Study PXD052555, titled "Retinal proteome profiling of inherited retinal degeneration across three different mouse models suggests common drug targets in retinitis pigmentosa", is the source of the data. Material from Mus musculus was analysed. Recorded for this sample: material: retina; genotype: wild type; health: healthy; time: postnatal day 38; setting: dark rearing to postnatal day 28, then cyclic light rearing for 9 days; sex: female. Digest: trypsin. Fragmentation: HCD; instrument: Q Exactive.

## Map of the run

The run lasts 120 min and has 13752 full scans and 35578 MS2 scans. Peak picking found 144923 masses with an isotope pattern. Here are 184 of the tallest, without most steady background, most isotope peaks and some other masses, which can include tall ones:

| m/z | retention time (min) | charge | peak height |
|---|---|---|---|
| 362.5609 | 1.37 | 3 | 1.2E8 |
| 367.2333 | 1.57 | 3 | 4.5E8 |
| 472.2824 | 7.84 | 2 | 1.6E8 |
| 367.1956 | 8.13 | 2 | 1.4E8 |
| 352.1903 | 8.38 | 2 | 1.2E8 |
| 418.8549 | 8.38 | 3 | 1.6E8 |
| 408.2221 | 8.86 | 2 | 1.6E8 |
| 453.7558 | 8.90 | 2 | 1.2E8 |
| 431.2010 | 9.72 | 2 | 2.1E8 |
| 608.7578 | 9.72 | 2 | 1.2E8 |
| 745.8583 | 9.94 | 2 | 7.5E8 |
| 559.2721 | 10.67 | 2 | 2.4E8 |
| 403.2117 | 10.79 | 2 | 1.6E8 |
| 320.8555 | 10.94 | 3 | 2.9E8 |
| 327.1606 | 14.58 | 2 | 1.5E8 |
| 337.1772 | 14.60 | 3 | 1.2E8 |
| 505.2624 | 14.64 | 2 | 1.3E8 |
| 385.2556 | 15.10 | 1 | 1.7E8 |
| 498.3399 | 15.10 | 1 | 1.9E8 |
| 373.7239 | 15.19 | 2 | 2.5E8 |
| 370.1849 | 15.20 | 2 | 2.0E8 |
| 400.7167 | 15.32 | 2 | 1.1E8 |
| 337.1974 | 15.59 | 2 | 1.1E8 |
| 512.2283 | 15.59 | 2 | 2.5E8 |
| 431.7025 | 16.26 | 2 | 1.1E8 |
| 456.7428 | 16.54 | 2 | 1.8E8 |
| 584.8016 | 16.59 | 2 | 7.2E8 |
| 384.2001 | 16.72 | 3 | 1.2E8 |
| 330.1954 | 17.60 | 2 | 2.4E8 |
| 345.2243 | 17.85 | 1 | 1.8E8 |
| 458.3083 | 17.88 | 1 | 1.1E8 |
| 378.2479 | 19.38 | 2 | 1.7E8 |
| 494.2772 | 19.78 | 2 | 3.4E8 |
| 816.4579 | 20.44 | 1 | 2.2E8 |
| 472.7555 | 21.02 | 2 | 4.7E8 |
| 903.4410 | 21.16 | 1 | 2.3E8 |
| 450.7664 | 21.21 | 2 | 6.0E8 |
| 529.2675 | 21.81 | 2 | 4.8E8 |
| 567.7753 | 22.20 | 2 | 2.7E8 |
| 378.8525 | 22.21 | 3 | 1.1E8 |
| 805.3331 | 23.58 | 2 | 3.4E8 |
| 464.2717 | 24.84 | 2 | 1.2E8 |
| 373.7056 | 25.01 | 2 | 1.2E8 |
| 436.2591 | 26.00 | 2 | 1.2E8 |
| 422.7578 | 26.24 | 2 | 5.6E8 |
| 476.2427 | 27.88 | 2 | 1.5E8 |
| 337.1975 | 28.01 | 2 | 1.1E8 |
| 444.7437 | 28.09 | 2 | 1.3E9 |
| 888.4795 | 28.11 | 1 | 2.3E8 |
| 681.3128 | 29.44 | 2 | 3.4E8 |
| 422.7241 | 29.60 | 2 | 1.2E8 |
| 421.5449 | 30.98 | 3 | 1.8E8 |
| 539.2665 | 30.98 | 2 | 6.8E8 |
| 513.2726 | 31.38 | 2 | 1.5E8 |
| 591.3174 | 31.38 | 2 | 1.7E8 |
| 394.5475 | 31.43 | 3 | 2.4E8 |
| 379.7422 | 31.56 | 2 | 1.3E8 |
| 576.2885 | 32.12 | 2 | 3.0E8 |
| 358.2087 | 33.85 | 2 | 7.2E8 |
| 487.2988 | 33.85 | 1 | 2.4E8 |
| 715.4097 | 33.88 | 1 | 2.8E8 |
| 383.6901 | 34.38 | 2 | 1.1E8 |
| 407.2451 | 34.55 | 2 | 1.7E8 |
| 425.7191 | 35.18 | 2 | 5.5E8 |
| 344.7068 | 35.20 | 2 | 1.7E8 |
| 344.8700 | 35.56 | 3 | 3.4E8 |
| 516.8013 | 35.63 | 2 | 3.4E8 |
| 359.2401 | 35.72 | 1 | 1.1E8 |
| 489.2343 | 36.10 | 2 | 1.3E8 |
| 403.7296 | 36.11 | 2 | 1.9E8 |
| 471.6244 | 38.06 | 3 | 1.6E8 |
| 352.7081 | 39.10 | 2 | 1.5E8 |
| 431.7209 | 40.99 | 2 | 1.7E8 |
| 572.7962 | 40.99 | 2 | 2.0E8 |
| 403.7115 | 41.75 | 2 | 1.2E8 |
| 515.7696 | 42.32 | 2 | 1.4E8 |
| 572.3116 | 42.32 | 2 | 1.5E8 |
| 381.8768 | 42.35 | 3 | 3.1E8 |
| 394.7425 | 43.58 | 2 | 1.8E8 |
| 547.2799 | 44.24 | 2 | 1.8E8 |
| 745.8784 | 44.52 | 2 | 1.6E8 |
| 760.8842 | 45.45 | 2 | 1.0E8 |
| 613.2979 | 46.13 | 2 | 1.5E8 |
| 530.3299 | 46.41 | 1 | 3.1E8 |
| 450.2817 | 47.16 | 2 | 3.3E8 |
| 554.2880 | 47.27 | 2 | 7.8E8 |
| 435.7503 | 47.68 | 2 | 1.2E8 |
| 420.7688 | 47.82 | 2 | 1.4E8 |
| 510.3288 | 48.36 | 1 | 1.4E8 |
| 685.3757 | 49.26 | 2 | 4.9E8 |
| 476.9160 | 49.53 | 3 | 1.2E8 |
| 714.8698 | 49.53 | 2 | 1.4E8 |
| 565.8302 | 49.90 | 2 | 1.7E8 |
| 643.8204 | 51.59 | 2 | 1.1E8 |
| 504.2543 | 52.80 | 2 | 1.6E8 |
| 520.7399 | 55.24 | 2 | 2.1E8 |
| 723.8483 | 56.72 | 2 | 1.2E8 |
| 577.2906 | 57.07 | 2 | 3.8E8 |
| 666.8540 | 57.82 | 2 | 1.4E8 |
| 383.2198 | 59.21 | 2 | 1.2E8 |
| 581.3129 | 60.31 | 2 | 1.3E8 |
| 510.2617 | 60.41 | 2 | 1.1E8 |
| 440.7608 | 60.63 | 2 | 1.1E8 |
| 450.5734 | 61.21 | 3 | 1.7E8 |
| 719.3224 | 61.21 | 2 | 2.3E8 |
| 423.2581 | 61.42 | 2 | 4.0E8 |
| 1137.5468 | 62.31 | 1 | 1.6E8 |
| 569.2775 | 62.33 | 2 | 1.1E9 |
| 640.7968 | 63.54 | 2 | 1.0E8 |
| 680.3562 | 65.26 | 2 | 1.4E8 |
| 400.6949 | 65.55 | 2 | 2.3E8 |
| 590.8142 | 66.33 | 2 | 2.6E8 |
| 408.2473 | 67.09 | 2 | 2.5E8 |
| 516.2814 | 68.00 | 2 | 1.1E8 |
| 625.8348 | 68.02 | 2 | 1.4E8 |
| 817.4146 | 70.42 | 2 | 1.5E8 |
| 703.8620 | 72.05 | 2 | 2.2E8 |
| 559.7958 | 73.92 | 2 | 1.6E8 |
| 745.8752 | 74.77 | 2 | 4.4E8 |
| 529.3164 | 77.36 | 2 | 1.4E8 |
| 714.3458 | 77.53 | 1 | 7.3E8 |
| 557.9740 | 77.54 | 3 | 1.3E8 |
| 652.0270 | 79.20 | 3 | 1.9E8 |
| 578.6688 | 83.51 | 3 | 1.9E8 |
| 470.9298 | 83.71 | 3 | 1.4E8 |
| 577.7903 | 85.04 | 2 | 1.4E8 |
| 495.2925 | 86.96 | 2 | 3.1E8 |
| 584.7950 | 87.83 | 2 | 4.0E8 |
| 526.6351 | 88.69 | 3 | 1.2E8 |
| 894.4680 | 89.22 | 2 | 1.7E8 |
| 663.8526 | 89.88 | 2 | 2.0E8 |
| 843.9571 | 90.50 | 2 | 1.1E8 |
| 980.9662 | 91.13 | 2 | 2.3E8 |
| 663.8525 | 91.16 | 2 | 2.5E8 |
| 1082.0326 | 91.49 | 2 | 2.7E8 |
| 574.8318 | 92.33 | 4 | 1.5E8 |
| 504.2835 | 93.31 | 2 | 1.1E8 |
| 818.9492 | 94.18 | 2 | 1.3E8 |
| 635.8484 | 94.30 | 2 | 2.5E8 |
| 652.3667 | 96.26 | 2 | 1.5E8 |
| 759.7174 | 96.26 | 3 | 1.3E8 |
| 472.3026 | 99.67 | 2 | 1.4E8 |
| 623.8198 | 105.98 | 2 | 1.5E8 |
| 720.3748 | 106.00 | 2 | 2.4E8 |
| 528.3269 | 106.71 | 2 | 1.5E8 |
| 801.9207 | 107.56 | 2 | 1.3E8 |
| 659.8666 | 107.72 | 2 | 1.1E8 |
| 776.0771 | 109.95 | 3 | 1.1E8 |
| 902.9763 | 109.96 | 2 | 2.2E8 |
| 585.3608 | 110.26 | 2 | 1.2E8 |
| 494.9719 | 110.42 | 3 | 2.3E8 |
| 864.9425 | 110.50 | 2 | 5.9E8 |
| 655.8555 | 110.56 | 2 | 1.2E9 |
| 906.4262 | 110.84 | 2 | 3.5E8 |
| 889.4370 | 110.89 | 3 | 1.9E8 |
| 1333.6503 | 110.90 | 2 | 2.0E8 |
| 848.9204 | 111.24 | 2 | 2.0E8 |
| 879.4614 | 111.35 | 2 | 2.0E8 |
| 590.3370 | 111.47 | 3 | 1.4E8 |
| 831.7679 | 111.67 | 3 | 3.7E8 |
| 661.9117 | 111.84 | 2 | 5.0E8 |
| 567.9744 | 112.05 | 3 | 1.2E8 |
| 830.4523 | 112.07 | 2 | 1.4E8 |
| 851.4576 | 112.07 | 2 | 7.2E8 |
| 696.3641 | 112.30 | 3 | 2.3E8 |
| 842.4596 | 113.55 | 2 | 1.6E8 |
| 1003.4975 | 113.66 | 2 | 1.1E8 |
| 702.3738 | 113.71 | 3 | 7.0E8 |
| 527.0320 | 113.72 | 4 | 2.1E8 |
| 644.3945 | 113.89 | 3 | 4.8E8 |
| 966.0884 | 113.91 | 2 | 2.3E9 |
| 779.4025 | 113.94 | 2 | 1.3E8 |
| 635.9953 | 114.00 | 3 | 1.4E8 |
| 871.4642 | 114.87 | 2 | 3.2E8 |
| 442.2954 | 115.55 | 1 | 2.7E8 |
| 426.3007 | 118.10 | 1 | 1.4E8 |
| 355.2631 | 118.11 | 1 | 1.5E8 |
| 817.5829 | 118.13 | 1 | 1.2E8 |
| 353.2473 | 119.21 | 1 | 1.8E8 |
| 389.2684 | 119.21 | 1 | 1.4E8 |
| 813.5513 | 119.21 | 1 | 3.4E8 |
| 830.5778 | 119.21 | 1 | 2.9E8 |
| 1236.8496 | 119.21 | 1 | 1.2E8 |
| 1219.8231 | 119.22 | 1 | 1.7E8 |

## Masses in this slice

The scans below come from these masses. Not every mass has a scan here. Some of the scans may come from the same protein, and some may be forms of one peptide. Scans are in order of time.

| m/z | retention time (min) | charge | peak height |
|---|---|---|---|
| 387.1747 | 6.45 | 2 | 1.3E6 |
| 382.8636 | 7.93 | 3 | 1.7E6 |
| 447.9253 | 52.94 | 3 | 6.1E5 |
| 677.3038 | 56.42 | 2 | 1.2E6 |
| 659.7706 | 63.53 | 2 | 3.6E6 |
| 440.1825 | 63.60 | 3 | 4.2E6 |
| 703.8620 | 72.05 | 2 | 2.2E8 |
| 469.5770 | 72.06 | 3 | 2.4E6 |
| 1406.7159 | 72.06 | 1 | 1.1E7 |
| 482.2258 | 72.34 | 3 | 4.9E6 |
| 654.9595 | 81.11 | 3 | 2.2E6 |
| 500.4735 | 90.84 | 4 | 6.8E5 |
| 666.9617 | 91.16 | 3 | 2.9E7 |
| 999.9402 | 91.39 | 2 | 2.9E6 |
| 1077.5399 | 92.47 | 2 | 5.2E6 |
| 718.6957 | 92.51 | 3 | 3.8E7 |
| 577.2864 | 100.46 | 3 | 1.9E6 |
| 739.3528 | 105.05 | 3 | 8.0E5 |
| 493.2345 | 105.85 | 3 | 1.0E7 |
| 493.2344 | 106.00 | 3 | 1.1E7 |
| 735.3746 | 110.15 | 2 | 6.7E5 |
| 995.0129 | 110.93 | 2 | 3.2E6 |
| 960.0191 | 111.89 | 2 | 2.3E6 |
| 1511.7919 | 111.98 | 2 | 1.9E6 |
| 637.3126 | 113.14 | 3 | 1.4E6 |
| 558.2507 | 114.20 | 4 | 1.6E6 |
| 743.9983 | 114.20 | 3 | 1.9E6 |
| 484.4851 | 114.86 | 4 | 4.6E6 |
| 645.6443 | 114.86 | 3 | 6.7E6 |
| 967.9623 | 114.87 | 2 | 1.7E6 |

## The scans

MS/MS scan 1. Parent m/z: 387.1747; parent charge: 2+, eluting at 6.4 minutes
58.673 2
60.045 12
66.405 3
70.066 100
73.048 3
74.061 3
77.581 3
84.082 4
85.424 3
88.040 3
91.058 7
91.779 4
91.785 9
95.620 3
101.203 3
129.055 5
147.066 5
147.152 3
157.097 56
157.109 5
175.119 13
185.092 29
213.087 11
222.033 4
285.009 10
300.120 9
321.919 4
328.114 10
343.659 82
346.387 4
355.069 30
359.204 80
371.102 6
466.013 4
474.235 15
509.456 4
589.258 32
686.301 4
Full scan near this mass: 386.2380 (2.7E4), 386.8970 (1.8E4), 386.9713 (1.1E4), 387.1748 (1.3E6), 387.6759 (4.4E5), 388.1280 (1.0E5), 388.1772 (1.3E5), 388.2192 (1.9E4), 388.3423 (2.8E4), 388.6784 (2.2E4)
Matches:
1. SPDDPSR [99%]
What each peak is:
a1	60.045
immonium P	70.066
immonium D	88.040
a2	157.097
y1-18	157.109
y1	175.119
b2	185.092
internal PD	213.087
b3	300.120
internal PDD	328.114
y6^2	343.659
y3	359.204
y4	474.235
y5	589.258

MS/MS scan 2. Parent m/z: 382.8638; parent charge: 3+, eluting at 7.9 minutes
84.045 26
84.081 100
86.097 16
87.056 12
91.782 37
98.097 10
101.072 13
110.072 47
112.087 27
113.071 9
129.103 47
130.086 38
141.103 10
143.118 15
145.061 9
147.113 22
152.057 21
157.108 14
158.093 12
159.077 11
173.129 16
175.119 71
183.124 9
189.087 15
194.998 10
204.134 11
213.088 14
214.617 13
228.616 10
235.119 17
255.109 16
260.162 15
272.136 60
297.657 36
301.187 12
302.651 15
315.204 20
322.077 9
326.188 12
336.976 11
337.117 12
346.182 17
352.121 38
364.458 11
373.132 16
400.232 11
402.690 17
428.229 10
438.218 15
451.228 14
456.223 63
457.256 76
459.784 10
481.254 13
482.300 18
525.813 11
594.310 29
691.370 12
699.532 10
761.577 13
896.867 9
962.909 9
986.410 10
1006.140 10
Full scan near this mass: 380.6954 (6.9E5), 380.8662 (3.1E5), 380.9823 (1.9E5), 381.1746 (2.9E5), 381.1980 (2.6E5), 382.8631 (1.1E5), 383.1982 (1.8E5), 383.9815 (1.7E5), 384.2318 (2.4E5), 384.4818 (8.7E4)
Matches:
1. RDPSPHGGPAR [99%]
What each peak is:
immonium H	110.072
immonium R-17	112.087
y1-18	157.108
y1-17	158.093
y1	175.119
b4^2	228.616
b2-17	255.109
b2	272.136
y6^2	297.657
y3-17	326.188
y7^2	346.182
y4	400.232
b8^2	402.690
a4	428.229
b4-18	438.218
b4	456.223
y5	457.256
y6	594.310
y7	691.370

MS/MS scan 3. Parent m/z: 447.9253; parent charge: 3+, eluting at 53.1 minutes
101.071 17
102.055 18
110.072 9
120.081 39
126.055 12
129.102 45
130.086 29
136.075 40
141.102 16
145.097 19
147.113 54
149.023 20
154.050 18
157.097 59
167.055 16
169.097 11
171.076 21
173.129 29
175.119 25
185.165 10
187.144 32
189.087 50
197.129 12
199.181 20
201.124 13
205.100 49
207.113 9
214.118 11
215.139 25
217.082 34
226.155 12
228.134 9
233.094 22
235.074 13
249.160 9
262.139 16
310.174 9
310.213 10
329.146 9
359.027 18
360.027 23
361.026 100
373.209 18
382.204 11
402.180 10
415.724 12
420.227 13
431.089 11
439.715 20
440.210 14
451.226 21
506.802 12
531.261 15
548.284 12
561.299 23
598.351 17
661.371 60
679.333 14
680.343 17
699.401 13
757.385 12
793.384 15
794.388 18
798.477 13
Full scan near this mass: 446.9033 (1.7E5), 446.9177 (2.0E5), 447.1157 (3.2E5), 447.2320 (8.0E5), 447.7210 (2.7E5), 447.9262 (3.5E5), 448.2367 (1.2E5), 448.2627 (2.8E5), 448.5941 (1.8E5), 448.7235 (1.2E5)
Matches:
1. SEITLVTPKPEK [99%]
What each peak is:
immonium E	102.055
y1-18	129.102
y1-17	130.086
y1	147.113
a2	189.087
b2	217.082
y3	373.209
y9^2	506.802
y5	598.351
y6	699.401
y7	798.477

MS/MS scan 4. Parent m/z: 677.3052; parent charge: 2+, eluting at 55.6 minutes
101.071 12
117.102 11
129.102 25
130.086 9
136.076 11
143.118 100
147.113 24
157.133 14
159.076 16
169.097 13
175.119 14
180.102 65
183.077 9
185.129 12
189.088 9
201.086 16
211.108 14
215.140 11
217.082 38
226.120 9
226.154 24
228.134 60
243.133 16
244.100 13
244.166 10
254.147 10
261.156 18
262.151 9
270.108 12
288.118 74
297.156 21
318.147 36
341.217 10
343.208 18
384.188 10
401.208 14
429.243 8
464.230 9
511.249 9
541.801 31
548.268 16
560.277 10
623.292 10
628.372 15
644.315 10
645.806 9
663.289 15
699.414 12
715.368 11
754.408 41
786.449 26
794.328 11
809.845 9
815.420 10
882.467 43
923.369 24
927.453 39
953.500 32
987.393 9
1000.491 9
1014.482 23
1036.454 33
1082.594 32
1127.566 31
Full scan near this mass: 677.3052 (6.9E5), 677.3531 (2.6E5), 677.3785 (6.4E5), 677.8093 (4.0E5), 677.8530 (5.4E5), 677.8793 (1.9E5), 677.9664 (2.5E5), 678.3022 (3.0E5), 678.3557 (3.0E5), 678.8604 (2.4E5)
Matches:
1. (cam)-LM(ox)IEMDGTENK [90%]
What each peak is:
y1-18	129.102
y1-17	130.086
a1	143.118
y1	147.113
b2-64	254.147
y2	261.156
internal GTE-18	270.108
internal GTE	288.118
b2	318.147
y5	548.268
b4	560.277
y6	663.289
y7	794.328
y8	923.369
y9	1036.454

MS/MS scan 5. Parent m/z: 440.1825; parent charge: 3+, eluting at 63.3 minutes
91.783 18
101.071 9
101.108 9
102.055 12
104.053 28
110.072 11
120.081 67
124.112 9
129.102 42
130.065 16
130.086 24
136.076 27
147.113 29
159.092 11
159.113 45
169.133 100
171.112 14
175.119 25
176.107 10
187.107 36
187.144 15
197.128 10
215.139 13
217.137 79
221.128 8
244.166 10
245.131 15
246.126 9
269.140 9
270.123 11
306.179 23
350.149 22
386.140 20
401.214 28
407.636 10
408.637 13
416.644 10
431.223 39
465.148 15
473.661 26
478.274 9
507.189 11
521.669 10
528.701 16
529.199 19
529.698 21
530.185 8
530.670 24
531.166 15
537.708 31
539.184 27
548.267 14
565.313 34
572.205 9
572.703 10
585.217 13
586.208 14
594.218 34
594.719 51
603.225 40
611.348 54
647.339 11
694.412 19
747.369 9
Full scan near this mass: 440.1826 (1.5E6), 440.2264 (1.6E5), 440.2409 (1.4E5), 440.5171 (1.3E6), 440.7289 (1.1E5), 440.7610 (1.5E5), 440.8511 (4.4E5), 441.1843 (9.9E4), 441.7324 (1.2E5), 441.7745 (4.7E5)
Matches:
1. LMIEMDGTENK with a calcium ion in place of two protons (+37.947 Da); the site is not settled [90%]
What each peak is:
immonium K	101.108
immonium E	102.055
immonium M	104.053
y1-18	129.102
y1-17	130.086
y1	147.113
a2	217.137
b2	245.131
y4^2	246.126
y7-18^2	407.636
y7^2	416.644
y9-18^2	528.701
y9-18^2 isotope	529.199
y9-18^2 2nd isotope	529.698
y9^2	537.708
y5	548.267
y10-18^2	594.218
y10-17^2	594.719
y10^2	603.225

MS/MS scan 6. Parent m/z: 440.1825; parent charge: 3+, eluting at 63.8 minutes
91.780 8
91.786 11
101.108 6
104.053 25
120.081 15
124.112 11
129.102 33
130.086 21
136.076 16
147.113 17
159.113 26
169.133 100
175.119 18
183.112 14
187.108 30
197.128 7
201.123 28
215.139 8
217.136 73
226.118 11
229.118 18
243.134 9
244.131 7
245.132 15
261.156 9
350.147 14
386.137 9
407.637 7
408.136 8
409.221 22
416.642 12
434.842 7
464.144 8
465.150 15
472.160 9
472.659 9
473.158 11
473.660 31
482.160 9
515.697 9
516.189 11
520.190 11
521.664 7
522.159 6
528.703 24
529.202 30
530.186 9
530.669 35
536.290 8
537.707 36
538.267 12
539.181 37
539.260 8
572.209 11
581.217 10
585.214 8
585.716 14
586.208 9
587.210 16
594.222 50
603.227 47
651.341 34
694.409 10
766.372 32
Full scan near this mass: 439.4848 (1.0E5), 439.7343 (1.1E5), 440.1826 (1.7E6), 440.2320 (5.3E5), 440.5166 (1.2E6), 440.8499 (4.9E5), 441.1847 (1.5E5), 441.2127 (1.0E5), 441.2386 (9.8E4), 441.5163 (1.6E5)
Same precursor as scan 5. A modification may sit on another residue here, which would move the fragments between the two sites. Recurring here: that scan's b2, y1, y7^2, y9^2 and y10^2.
Matches:
1. LMIEMDGTENK + a calcium ion in place of two protons (+37.947 Da) (site open) [90%]
What each peak is:
immonium K	101.108
immonium M	104.053
y1-18	129.102
y1-17	130.086
y1	147.113
a2	217.136
y2-17	244.131
b2	245.132
y2	261.156
y7-18^2	407.637
y7-17^2	408.136
y7^2	416.642
y8-18^2	472.160
y8-17^2	472.659
y8-17^2 isotope	473.158
y9-18^2	528.703
y9-18^2 isotope	529.202
y9^2	537.707
y5	586.208
y10-18^2	594.222
y10^2	603.227

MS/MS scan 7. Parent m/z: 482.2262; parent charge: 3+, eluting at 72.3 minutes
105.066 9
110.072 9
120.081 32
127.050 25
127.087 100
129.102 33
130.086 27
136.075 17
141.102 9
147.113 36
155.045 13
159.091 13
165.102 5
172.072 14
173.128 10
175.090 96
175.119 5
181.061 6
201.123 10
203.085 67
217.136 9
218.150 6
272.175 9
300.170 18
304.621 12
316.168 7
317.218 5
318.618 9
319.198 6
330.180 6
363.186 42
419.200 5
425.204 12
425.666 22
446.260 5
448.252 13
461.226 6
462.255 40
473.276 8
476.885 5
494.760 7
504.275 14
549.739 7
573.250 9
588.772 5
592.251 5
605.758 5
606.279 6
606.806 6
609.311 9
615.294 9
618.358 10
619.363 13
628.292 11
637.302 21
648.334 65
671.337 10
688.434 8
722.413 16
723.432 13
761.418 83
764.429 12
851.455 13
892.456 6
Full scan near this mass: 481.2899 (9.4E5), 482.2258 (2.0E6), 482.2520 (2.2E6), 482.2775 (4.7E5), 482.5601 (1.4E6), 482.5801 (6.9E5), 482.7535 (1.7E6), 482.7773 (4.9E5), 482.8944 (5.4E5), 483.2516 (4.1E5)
Matches:
1. GNPTVEVDLYTAK with a calcium ion in place of two protons (+37.947 Da) (unlocalised) [40%]
What each peak is:
y1-18	129.102
y1-17	130.086
immonium Y	136.075
y1	147.113
b2-17	155.045
b2	172.072
y2-17	201.123
y2	218.150
y3	319.198
y11^3	425.204
y10^2	588.772
y11-18^2	628.292
y11^2	637.302

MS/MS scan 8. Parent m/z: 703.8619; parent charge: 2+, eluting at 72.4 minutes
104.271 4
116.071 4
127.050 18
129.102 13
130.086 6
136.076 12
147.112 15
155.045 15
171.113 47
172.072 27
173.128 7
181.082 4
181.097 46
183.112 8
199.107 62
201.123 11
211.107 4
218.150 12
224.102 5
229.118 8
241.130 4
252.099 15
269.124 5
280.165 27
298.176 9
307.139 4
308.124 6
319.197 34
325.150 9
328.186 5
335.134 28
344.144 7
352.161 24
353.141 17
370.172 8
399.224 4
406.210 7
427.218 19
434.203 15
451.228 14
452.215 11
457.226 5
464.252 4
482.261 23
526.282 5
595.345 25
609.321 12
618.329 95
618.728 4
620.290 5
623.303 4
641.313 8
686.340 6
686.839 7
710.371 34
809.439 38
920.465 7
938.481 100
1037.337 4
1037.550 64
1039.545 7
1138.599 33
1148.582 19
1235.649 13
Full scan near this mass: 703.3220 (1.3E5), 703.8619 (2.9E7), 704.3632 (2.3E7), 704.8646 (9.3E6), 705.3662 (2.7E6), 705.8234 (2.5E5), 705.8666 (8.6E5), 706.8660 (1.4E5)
Matches:
1. GNPTVEVDLYTAK [99%]
What each peak is:
y1-18	129.102
y1-17	130.086
immonium Y	136.076
y1	147.112
b2-17	155.045
internal PT-28	171.113
b2	172.072
internal PT-18	181.097
internal PT	199.107
y2-17	201.123
internal VE-18	211.107
y2	218.150
internal VE	229.118
a3	241.130
b3-17	252.099
b3	269.124
internal PTV-18	280.165
internal PTV	298.176
y3	319.197
internal VEV	328.186
internal EVD	344.144
b4-18	352.161
b4-17	353.141
b4	370.172
internal PTVE	427.218
b5-18	451.228
b5-17	452.215
internal EVDL	457.226
y4-18	464.252
y4	482.261
internal PTVEV	526.282
y5	595.345
y11-18^2	609.321
y11^2	618.329
internal PTVEVD	641.313
y6	710.371
y7	809.439
y8-18	920.465
y8	938.481
y9	1037.550
y10	1138.599
y11	1235.649

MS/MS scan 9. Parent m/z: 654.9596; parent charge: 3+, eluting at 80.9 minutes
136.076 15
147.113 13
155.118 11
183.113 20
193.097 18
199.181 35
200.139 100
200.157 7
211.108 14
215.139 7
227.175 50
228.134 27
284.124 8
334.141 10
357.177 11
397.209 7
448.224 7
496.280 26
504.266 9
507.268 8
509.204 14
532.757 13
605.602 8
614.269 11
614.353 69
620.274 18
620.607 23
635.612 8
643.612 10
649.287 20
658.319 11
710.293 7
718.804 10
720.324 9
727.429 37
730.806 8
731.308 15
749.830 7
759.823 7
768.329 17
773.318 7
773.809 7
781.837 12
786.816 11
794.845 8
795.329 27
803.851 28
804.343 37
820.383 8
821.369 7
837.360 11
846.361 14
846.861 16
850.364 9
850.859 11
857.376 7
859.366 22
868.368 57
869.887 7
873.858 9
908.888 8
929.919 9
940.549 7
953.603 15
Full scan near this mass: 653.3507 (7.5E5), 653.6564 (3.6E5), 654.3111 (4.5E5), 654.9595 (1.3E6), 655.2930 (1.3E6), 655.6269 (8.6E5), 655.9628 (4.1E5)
Matches:
1. NLEAVETLGSTSTIC(cam)SDK + a calcium ion in place of two protons (+37.947 Da) (site open) [40%]
What each peak is:
y1	147.113
a2	200.139
b2-17	211.108
b2	228.134
b3	357.177
y4	509.204
p-17^3	649.287
y13-17^2	710.293
y13^2	718.804
y14-17^2	759.823
y14^2	768.329
y15-18^2	794.845
b7	795.329
y15^2	803.851
y16-18^2	859.366
y16^2	868.368

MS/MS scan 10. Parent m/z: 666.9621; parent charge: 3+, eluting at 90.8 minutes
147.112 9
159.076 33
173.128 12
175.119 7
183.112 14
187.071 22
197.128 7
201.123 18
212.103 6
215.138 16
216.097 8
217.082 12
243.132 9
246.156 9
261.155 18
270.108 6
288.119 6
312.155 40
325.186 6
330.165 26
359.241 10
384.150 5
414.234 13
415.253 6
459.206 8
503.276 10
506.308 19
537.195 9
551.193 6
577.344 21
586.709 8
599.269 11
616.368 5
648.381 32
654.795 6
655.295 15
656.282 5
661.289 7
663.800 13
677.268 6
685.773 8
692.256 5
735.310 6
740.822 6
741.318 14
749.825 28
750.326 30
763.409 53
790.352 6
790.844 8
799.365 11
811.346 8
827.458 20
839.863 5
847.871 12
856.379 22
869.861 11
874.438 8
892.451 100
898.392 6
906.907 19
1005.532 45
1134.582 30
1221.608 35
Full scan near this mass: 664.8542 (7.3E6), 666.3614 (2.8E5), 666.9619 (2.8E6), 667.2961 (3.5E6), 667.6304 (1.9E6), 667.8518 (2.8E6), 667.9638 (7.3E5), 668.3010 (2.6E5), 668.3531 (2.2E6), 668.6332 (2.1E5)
Matches:
1. DATNVGDEGGFAPNILENK + a calcium ion in place of two protons (+37.947 Da) (site open) [90%]
What each peak is:
y1	147.112
a2	159.076
b2	187.071
y2	261.155
b3-18	270.108
b3	288.119
internal PNI	325.186
b4-18	384.150
y7^2	414.234
y4	503.276
y5	616.368
y12-18^2	654.795
y12-17^2	655.295
p-17^3	661.289
y12^2	663.800
y14-18^2	740.822
y14-17^2	741.318
y14^2	749.825
y14^2 isotope	750.326
y15-18^2	790.352
y15-17^2	790.844
y15^2	799.365
y7	827.458
y16-17^2	847.871
y16^2	856.379
y17-17^2	898.392
y17^2	906.907

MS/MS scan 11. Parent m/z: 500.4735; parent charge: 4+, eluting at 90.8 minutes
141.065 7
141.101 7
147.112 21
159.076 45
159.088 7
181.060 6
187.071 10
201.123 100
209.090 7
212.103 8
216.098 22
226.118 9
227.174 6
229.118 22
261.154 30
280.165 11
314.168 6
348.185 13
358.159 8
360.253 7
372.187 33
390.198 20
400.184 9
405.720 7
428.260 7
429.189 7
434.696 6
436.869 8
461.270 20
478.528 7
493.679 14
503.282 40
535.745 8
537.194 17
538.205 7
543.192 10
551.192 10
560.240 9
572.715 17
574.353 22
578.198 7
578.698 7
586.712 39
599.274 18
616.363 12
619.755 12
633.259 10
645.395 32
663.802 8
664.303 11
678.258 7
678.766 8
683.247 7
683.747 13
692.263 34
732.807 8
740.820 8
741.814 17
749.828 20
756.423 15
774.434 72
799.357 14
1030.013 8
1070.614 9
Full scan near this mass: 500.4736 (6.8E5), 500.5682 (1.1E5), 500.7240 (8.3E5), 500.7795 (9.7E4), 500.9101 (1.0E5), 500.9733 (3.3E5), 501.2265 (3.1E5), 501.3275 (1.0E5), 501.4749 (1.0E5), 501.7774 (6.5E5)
Same neutral mass as scan 10, at another charge and at about the same time. Shared peaks include scan 10's b2, y1, y2, y4, y5, y12^2, y14^2 and y15^2.
Matches:
1. DATNVGDEGGFAPNILENK and a calcium ion in place of two protons (+37.947 Da), position not fixed by the fragments [90%]
What each peak is:
y1	147.112
a2	159.076
b2	187.071
y2	261.154
y3-18	372.187
y3	390.198
y7-17^2	405.720
y4	503.282
y5	616.363
y12^2	663.802
y12^2 isotope	664.303
y14-18^2	740.820
y14^2	749.828
y15^2	799.357

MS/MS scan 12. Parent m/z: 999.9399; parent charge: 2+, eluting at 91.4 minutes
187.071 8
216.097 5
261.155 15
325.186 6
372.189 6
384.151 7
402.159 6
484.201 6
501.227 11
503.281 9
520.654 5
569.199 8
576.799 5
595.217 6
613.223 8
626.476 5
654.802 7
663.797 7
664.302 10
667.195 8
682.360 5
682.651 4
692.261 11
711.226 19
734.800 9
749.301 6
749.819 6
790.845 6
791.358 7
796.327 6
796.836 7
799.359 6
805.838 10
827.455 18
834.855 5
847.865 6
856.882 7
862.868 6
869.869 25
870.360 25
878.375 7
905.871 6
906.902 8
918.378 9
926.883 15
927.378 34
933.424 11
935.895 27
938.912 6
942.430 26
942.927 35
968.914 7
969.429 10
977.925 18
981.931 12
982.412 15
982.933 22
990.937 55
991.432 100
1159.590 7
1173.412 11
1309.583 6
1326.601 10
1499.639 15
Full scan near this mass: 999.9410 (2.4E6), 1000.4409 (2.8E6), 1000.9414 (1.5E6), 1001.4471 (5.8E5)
The same neutral mass as scan 11, at another charge. Recurring here: scan 11's b2, y2, y4, y12^2, y14^2 and y15^2.
Matches:
1. DATNVGDEGGFAPNILENK plus a calcium ion in place of two protons (+37.947 Da), site not determined [90%]
What each peak is:
b2	187.071
internal TN	216.097
y2	261.155
internal PNI	325.186
y3-18	372.189
b4-18	384.151
b4	402.159
b5-17	484.201
b5	501.227
y4	503.281
y12-18^2	654.802
y12^2	663.797
y12^2 isotope	664.302
y14^2	749.819
y15-17^2	790.845
y15^2	799.359
y7	827.455
y16-17^2	847.865
y17^2	906.902
y18-18^2	933.424
y18^2	942.430
y18^2 isotope	942.927
p-18^2	990.937
p-17^2	991.432
y11	1159.590
y12-17	1309.583
y12	1326.601

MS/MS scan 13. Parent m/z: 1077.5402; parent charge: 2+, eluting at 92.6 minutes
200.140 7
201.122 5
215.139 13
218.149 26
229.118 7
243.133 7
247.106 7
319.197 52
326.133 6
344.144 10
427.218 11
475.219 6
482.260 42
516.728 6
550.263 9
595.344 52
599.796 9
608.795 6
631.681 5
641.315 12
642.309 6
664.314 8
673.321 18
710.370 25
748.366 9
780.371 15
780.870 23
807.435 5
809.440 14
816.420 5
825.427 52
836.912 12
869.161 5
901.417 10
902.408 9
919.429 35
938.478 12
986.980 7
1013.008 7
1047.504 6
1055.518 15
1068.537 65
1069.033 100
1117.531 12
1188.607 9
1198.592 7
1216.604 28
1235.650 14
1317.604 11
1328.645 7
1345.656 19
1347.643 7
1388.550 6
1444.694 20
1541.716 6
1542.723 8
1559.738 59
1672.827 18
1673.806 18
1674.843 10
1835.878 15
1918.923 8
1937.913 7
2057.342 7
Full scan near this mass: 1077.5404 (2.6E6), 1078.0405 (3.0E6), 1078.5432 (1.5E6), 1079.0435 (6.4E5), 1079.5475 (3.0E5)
Compared with scan 8, the neutral mass is about 747.36 Da heavier. Recurring here: that scan's y2, y3, y4, y5, y6, y7, y8 and y11. Moved by the same mass: that scan's b2 to 919.429 (b8 here), b4 to 1117.531 (b10 here).
Matches:
1. EIFDSRGNPTVEVDLYTAK [99%]
What each peak is:
y2-18	200.140
y2-17	201.122
a2	215.139
y2	218.149
internal VE	229.118
b2	243.133
y3	319.197
internal EVD-18	326.133
internal EVD	344.144
internal PTVE	427.218
y4	482.260
b10-18^2	550.263
y5	595.344
b11-18^2	599.796
b11^2	608.795
internal PTVEVD	641.315
b12-18^2	664.314
b12^2	673.321
y6	710.370
b6	748.366
b14^2	780.371
b14^2 isotope	780.870
y7	809.440
y15-18^2	816.420
y15^2	825.427
b15^2	836.912
b8-18	901.417
b8-17	902.408
b8	919.429
y8	938.478
y18^2	1013.008
p-18^2	1068.537
p-17^2	1069.033
b10	1117.531
a11	1188.607
b11-18	1198.592
b11	1216.604
y11	1235.650
b12	1345.656
b13	1444.694
b14-18	1541.716
b14-17	1542.723
b14	1559.738
b15	1672.827
b16	1835.878
b17-18	1918.923

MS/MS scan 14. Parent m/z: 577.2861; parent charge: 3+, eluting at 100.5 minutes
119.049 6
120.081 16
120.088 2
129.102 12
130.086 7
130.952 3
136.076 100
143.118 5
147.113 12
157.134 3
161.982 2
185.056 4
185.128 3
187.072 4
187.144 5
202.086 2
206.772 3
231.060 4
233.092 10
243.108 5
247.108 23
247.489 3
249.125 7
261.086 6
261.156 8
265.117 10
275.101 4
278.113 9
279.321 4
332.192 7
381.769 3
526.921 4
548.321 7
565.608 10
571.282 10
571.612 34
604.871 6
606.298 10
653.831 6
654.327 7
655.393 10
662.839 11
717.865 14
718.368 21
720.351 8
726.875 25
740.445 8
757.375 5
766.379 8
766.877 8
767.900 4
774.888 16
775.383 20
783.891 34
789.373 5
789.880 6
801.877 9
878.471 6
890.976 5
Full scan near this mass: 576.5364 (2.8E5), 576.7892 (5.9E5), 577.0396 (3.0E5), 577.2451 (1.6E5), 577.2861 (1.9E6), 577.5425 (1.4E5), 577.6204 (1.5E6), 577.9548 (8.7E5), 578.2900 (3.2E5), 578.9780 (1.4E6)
Matches:
1. YNQILRIEEELGSK with a calcium ion in place of two protons (+37.947 Da) (unlocalised) [40%]
What each peak is:
y1-18	129.102
y1-17	130.086
immonium Y	136.076
y1	147.113
internal NQ	243.108
b2-17	261.086
b2	278.113
p-18^3	571.282
p-17^3	571.612
y10^2	606.298
y11-18^2	653.831
y11-17^2	654.327
y11^2	662.839
y12-18^2	717.865
y12-17^2	718.368
b11^2	720.351
y12^2	726.875
y13-18^2	774.888
y13-17^2	775.383
y13^2	783.891

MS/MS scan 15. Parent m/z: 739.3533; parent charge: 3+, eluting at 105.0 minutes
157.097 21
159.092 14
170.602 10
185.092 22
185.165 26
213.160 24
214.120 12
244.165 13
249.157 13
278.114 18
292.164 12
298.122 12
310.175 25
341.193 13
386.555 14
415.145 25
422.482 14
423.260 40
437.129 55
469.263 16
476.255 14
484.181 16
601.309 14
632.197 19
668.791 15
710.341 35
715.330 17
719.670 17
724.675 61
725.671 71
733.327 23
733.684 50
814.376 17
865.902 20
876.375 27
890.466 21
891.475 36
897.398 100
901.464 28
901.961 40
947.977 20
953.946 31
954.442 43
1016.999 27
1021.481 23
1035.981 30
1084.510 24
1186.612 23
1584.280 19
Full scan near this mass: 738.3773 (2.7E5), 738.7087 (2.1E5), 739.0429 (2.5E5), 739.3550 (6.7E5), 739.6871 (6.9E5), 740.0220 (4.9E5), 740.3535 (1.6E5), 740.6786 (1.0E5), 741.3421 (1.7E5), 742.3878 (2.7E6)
Matches:
1. SPDDPSRYITPDQLADLYK, carrying a sodium ion in place of a proton (+21.982 Da) at an undetermined site [40%]
What each peak is:
a2	157.097
b2	185.092
y2-18	292.164
y2	310.175
internal PSR	341.193
y3	423.260
b4	437.129
y18^3	710.341
p-17^3	733.684
y15^2	890.466
b16^2	897.398
y16^2	947.977
b17^2	953.946
b17^2 isotope	954.442

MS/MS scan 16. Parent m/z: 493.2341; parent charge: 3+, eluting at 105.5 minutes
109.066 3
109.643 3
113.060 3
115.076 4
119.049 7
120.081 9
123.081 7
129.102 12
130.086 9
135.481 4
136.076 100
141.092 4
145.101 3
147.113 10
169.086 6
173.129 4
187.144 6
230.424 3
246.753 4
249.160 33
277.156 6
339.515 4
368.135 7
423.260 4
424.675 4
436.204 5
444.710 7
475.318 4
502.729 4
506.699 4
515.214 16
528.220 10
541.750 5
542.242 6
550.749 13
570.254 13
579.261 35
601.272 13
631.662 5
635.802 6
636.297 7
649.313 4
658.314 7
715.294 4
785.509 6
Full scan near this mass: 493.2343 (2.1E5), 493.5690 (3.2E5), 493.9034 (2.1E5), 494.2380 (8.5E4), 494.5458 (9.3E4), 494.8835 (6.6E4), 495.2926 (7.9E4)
Matches:
1. YITPDQLADLYK plus a calcium ion in place of two protons (+37.947 Da), site not determined [40%]
What each peak is:
y1-18	129.102
y1-17	130.086
immonium Y	136.076
y1	147.113
a2	249.160
b2	277.156
y3	423.260
y7^2	444.710
y9-18^2	541.750
y9-17^2	542.242
y9^2	550.749
y10^2	601.272

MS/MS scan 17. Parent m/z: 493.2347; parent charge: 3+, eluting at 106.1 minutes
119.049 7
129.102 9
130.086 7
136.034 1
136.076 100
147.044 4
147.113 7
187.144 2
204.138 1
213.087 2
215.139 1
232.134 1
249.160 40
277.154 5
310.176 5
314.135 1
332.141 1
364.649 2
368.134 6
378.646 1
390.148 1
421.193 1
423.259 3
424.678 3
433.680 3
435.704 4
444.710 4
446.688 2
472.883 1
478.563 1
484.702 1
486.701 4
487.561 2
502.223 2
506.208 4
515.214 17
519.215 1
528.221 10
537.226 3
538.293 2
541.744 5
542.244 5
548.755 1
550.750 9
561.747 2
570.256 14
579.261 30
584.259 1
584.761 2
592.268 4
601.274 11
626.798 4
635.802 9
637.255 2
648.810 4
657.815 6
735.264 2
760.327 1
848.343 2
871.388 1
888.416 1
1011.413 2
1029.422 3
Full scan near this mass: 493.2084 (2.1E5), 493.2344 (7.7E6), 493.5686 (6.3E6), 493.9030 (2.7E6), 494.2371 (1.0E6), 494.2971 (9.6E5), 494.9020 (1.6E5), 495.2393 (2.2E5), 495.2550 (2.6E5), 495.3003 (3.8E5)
Matches: not identified

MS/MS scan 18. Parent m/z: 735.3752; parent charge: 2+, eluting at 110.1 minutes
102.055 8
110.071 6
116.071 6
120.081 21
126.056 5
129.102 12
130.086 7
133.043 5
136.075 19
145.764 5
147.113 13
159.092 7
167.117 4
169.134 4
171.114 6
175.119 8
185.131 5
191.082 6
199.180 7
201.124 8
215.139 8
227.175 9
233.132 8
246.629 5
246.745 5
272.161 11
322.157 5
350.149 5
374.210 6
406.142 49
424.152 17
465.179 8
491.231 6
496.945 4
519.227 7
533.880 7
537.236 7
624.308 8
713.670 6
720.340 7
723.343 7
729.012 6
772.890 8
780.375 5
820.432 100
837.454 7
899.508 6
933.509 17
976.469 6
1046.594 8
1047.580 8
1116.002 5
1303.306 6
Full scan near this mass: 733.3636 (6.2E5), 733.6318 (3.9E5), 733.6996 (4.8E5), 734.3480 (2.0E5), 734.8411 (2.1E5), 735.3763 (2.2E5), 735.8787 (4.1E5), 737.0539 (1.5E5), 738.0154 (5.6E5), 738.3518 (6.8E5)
Matches:
1. EFM(ox)ILPVGASSFR [85%]
What each peak is:
a1	102.055
immonium F	120.081
y1	175.119
internal IL-28	199.180
internal IL	227.175
internal M(ox)IL	374.210
b3-18	406.142
b3	424.152
b4-18	519.227
b4	537.236
y6	624.308
y8	820.432
y9	933.509
y10	1046.594

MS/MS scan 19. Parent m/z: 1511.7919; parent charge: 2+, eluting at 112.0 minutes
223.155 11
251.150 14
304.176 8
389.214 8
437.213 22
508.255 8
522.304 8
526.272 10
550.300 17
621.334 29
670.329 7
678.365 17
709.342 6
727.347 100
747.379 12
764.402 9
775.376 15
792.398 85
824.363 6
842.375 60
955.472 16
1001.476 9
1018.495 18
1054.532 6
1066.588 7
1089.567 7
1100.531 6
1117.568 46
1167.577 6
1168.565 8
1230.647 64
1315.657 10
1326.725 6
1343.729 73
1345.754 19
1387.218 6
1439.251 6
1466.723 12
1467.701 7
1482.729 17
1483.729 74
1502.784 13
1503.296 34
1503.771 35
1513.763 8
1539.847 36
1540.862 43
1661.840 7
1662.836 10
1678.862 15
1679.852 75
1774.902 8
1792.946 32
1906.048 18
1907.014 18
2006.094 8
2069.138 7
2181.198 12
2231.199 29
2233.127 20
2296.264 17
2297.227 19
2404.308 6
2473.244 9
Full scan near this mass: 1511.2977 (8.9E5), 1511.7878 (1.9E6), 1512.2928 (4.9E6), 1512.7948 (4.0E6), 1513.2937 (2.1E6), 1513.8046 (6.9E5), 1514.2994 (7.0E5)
Matches:
1. HIADLAGNPEVILPVPAFNVIN(deam)GGSHAGNK [99%]
What each peak is:
a2	223.155
b2	251.150
b3-18	304.176
y4	389.214
b4	437.213
a5	522.304
y5	526.272
b5	550.300
b6	621.334
y7	670.329
b7	678.365
y8-18	709.342
y8	727.347
a8	764.402
b8-17	775.376
b8	792.398
y9-18	824.363
y9	842.375
y10	955.472
b10-17	1001.476
b10	1018.495
y11	1054.532
a11	1089.567
b11-17	1100.531
b11	1117.568
y12	1168.565
b12	1230.647
y13	1315.657
b13-17	1326.725
b13	1343.729
y15-17	1466.723
y15	1483.729
p-18^2	1502.784
p-17^2	1503.296
b15	1539.847
b15 isotope	1540.862
y17-18	1661.840
y17-17	1662.836
y17	1679.852
y18-18	1774.902
y18	1792.946
y19	1906.048
b21	2181.198
y22	2231.199
b22	2296.264
y25	2473.244

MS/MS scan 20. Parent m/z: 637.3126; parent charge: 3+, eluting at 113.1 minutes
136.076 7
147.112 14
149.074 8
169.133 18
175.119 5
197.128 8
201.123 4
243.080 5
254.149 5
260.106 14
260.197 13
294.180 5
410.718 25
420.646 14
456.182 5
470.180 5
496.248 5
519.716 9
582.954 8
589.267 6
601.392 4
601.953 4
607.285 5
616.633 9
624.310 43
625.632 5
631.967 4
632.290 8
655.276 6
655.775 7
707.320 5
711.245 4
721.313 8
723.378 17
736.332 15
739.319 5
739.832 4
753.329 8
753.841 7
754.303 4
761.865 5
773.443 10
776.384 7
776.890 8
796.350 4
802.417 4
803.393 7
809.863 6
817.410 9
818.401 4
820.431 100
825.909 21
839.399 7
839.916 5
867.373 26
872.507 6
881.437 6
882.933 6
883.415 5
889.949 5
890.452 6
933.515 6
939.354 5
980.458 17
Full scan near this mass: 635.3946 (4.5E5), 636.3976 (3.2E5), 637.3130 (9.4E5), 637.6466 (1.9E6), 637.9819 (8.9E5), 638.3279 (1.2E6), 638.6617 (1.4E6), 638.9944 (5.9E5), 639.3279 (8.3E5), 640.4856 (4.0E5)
Matches:
1. MQVNAEEVVVGDLVEIK plus a calcium ion in place of two protons (+37.947 Da), site not determined [90%]
What each peak is:
y1	147.112
b2-17	243.080
b2	260.106
y2	260.197
y5	601.392
b6	711.245
y7	773.443
y14^2	776.384
y14^2 isotope	776.890
y15-17^2	817.410
y15^2	825.909
y8	872.507
y16-17^2	881.437
y16^2	889.949
y16^2 isotope	890.452
b8	939.354

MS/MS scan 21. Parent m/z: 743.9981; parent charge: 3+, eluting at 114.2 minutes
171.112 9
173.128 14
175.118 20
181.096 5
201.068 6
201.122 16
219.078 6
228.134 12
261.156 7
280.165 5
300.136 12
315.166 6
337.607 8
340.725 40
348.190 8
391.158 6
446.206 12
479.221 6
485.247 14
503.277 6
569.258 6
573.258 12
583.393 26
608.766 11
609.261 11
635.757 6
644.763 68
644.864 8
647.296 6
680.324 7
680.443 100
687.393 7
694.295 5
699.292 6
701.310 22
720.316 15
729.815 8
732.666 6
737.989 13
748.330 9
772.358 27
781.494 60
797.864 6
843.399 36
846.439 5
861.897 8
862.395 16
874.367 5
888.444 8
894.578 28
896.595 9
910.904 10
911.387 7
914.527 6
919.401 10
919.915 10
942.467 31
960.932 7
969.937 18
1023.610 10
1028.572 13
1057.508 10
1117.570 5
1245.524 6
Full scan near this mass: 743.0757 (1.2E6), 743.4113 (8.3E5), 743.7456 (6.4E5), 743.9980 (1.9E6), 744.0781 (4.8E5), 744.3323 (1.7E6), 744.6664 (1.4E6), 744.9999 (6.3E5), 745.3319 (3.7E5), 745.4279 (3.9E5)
Matches:
1. AGYTDQVVIGMDVAASEFYR and a calcium ion in place of two protons (+37.947 Da), position not fixed by the fragments [90%]
What each peak is:
y1	175.118
y3	485.247
y18^3	701.310
y19^3	720.316
p-18^3	737.989
y13^2	748.330
y6	772.358
y14^2	797.864
y7	843.399
y15^2	861.897
y15^2 isotope	862.395
y16-17^2	910.904
y16^2	919.401
y8	942.467
y17-18^2	960.932
y17^2	969.937

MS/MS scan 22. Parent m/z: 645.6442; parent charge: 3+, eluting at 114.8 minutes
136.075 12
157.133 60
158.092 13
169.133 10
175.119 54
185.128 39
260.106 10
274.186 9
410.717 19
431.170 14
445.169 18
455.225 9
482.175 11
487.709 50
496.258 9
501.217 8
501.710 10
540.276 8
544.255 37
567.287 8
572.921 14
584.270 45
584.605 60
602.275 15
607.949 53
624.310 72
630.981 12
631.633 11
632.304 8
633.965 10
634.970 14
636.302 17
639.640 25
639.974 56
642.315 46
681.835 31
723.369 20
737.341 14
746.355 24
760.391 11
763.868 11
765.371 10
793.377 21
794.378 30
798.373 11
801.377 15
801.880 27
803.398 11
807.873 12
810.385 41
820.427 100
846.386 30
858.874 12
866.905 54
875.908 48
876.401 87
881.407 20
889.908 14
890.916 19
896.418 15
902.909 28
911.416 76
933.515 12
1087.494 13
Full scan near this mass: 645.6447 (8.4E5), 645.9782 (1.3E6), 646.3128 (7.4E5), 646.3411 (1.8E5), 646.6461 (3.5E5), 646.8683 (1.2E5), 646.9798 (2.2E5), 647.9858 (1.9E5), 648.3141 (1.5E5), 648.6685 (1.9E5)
Against scan 18, the neutral mass is about 465.17 Da heavier. The peaks in common include that scan's y1, y6, y8 and y9.
Matches:
1. LAMQEFMILPVGASSFR, carrying a calcium ion in place of two protons (+37.947 Da) at an undetermined site [90%]
What each peak is:
a2	157.133
y1-17	158.092
y1	175.119
b2	185.128
internal MQ	260.106
y8^2	410.717
y4	496.258
y5	567.287
y15^3	584.270
y15^3 isotope	584.605
y16^3	607.949
y6	624.310
p-18^3	639.640
p-17^3	639.974
y7	723.369
y13-18^2	737.341
y13^2	746.355
y14-18^2	801.377
y14-17^2	801.880
y8-17	803.398
y14^2	810.385
y8	820.427
y15-18^2	866.905
y15^2	875.908
y16-17^2	902.909
y16^2	911.416
y9	933.515

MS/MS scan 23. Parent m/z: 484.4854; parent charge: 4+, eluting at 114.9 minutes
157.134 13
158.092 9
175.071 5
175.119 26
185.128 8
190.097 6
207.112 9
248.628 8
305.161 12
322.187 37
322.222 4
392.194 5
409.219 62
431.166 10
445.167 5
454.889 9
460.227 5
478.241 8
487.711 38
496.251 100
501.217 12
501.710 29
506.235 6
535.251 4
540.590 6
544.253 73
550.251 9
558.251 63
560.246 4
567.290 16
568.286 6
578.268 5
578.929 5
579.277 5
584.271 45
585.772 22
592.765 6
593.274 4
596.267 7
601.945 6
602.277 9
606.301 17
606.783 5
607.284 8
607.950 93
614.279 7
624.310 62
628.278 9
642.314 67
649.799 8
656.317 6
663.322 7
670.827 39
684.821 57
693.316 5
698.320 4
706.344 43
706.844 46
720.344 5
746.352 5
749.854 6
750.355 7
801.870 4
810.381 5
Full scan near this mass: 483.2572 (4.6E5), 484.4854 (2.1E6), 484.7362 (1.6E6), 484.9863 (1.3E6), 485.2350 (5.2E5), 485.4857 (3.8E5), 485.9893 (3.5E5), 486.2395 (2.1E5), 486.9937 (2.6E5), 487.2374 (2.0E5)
The same neutral mass as scan 22, at another charge and at about the same time. Recurring here: that scan's b2, y1, y4, y5, y6, y13^2 and y14^2.
Matches:
1. LAMQEFMILPVGASSFR, carrying a calcium ion in place of two protons (+37.947 Da) at an undetermined site [90%]
What each peak is:
a2	157.134
y1-17	158.092
y1	175.119
b2	185.128
y4^2	248.628
y2-17	305.161
y2	322.187
y3-17	392.194
y3	409.219
y4-18	478.241
y4	496.251
y5	567.290
y6-18	606.301
y6-17	607.284
y6	624.310
y13^2	746.352
y14-17^2	801.870
y14^2	810.381

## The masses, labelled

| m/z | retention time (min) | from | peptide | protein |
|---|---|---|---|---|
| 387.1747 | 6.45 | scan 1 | SPDDPSR | Eno1 |
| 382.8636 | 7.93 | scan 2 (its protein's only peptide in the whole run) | RDPSPHGGPAR | Slc16a8 (rests on one peptide) |
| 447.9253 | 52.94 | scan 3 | SEITLVTPKPEK | Copg2 |
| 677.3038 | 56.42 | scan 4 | (cam)-LM(ox)IEMDGTENK | Eno1 |
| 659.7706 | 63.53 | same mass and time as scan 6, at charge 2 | LMIEMDGTENK with a calcium ion in place of two protons (+37.947 Da) (unlocalised) | Eno1 |
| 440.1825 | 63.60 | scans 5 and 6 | LMIEMDGTENK, carrying a calcium ion in place of two protons (+37.947 Da) at an undetermined site | Eno1 |
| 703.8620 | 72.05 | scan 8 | GNPTVEVDLYTAK | Eno1 (or a close relative) |
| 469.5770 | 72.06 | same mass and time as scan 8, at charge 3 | GNPTVEVDLYTAK | Eno1 (or a close relative) |
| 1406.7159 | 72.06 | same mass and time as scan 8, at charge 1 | GNPTVEVDLYTAK | Eno1 (or a close relative) |
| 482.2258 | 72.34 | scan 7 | GNPTVEVDLYTAK plus a calcium ion in place of two protons (+37.947 Da), site not determined (only a guess) | Eno1 (or a close relative), if the peptide is right |
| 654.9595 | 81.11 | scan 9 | NLEAVETLGSTSTIC(cam)SDK with a calcium ion in place of two protons (+37.947 Da); the site is not settled (only a guess) | Atp1a3 (or a close relative), if the peptide is right |
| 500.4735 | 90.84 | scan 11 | DATNVGDEGGFAPNILENK with a calcium ion in place of two protons (+37.947 Da); the site is not settled | Eno1 |
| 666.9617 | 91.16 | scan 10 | DATNVGDEGGFAPNILENK with a calcium ion in place of two protons (+37.947 Da); the site is not settled | Eno1 |
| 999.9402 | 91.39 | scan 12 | DATNVGDEGGFAPNILENK, carrying a calcium ion in place of two protons (+37.947 Da) at an undetermined site | Eno1 |
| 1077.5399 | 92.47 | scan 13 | EIFDSRGNPTVEVDLYTAK | Eno1 |
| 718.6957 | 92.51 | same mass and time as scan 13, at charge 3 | EIFDSRGNPTVEVDLYTAK | Eno1 |
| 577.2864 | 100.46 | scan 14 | YNQILRIEEELGSK with a calcium ion in place of two protons (+37.947 Da); the site is not settled (only a guess) | Eno1, if the peptide is right |
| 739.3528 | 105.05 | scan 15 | SPDDPSRYITPDQLADLYK plus a sodium ion in place of a proton (+21.982 Da), site not determined (only a guess) | Eno1, if the peptide is right |
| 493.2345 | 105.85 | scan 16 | YITPDQLADLYK, carrying a calcium ion in place of two protons (+37.947 Da) at an undetermined site (only a guess) | Eno1, if the peptide is right |
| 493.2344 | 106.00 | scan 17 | not assigned | - |
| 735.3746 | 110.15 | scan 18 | EFM(ox)ILPVGASSFR | Eno1 |
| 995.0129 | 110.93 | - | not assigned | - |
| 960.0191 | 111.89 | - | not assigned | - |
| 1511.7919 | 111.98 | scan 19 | HIADLAGNPEVILPVPAFNVIN(deam)GGSHAGNK | Eno1 |
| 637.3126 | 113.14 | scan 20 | MQVNAEEVVVGDLVEIK with a calcium ion in place of two protons (+37.947 Da); the site is not settled | Atp1a3 |
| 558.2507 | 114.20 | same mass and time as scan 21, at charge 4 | AGYTDQVVIGMDVAASEFYR, carrying a calcium ion in place of two protons (+37.947 Da) at an undetermined site | Eno1 |
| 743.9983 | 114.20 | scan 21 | AGYTDQVVIGMDVAASEFYR, carrying a calcium ion in place of two protons (+37.947 Da) at an undetermined site | Eno1 |
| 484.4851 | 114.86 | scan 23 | LAMQEFMILPVGASSFR plus a calcium ion in place of two protons (+37.947 Da), site not determined | Eno1 |
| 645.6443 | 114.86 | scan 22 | LAMQEFMILPVGASSFR + a calcium ion in place of two protons (+37.947 Da) (site open) | Eno1 |
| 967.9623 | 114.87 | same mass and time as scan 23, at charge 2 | LAMQEFMILPVGASSFR with a calcium ion in place of two protons (+37.947 Da) (unlocalised) | Eno1 |

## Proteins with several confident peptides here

- Scans 1, 4, 5, 6, 8, 10, 11, 12, 13, 18, 19, 21, 22 and 23: 9 peptides of Alpha-enolase (Eno1, P17182). These scans cover residues 10-28, 93-103, 133-179, 203-221, 234-253 and 263-269 of its 434 residues. 1 of the peptides could also come from a close relative. Scans 7, 14, 15 and 16 may belong here too.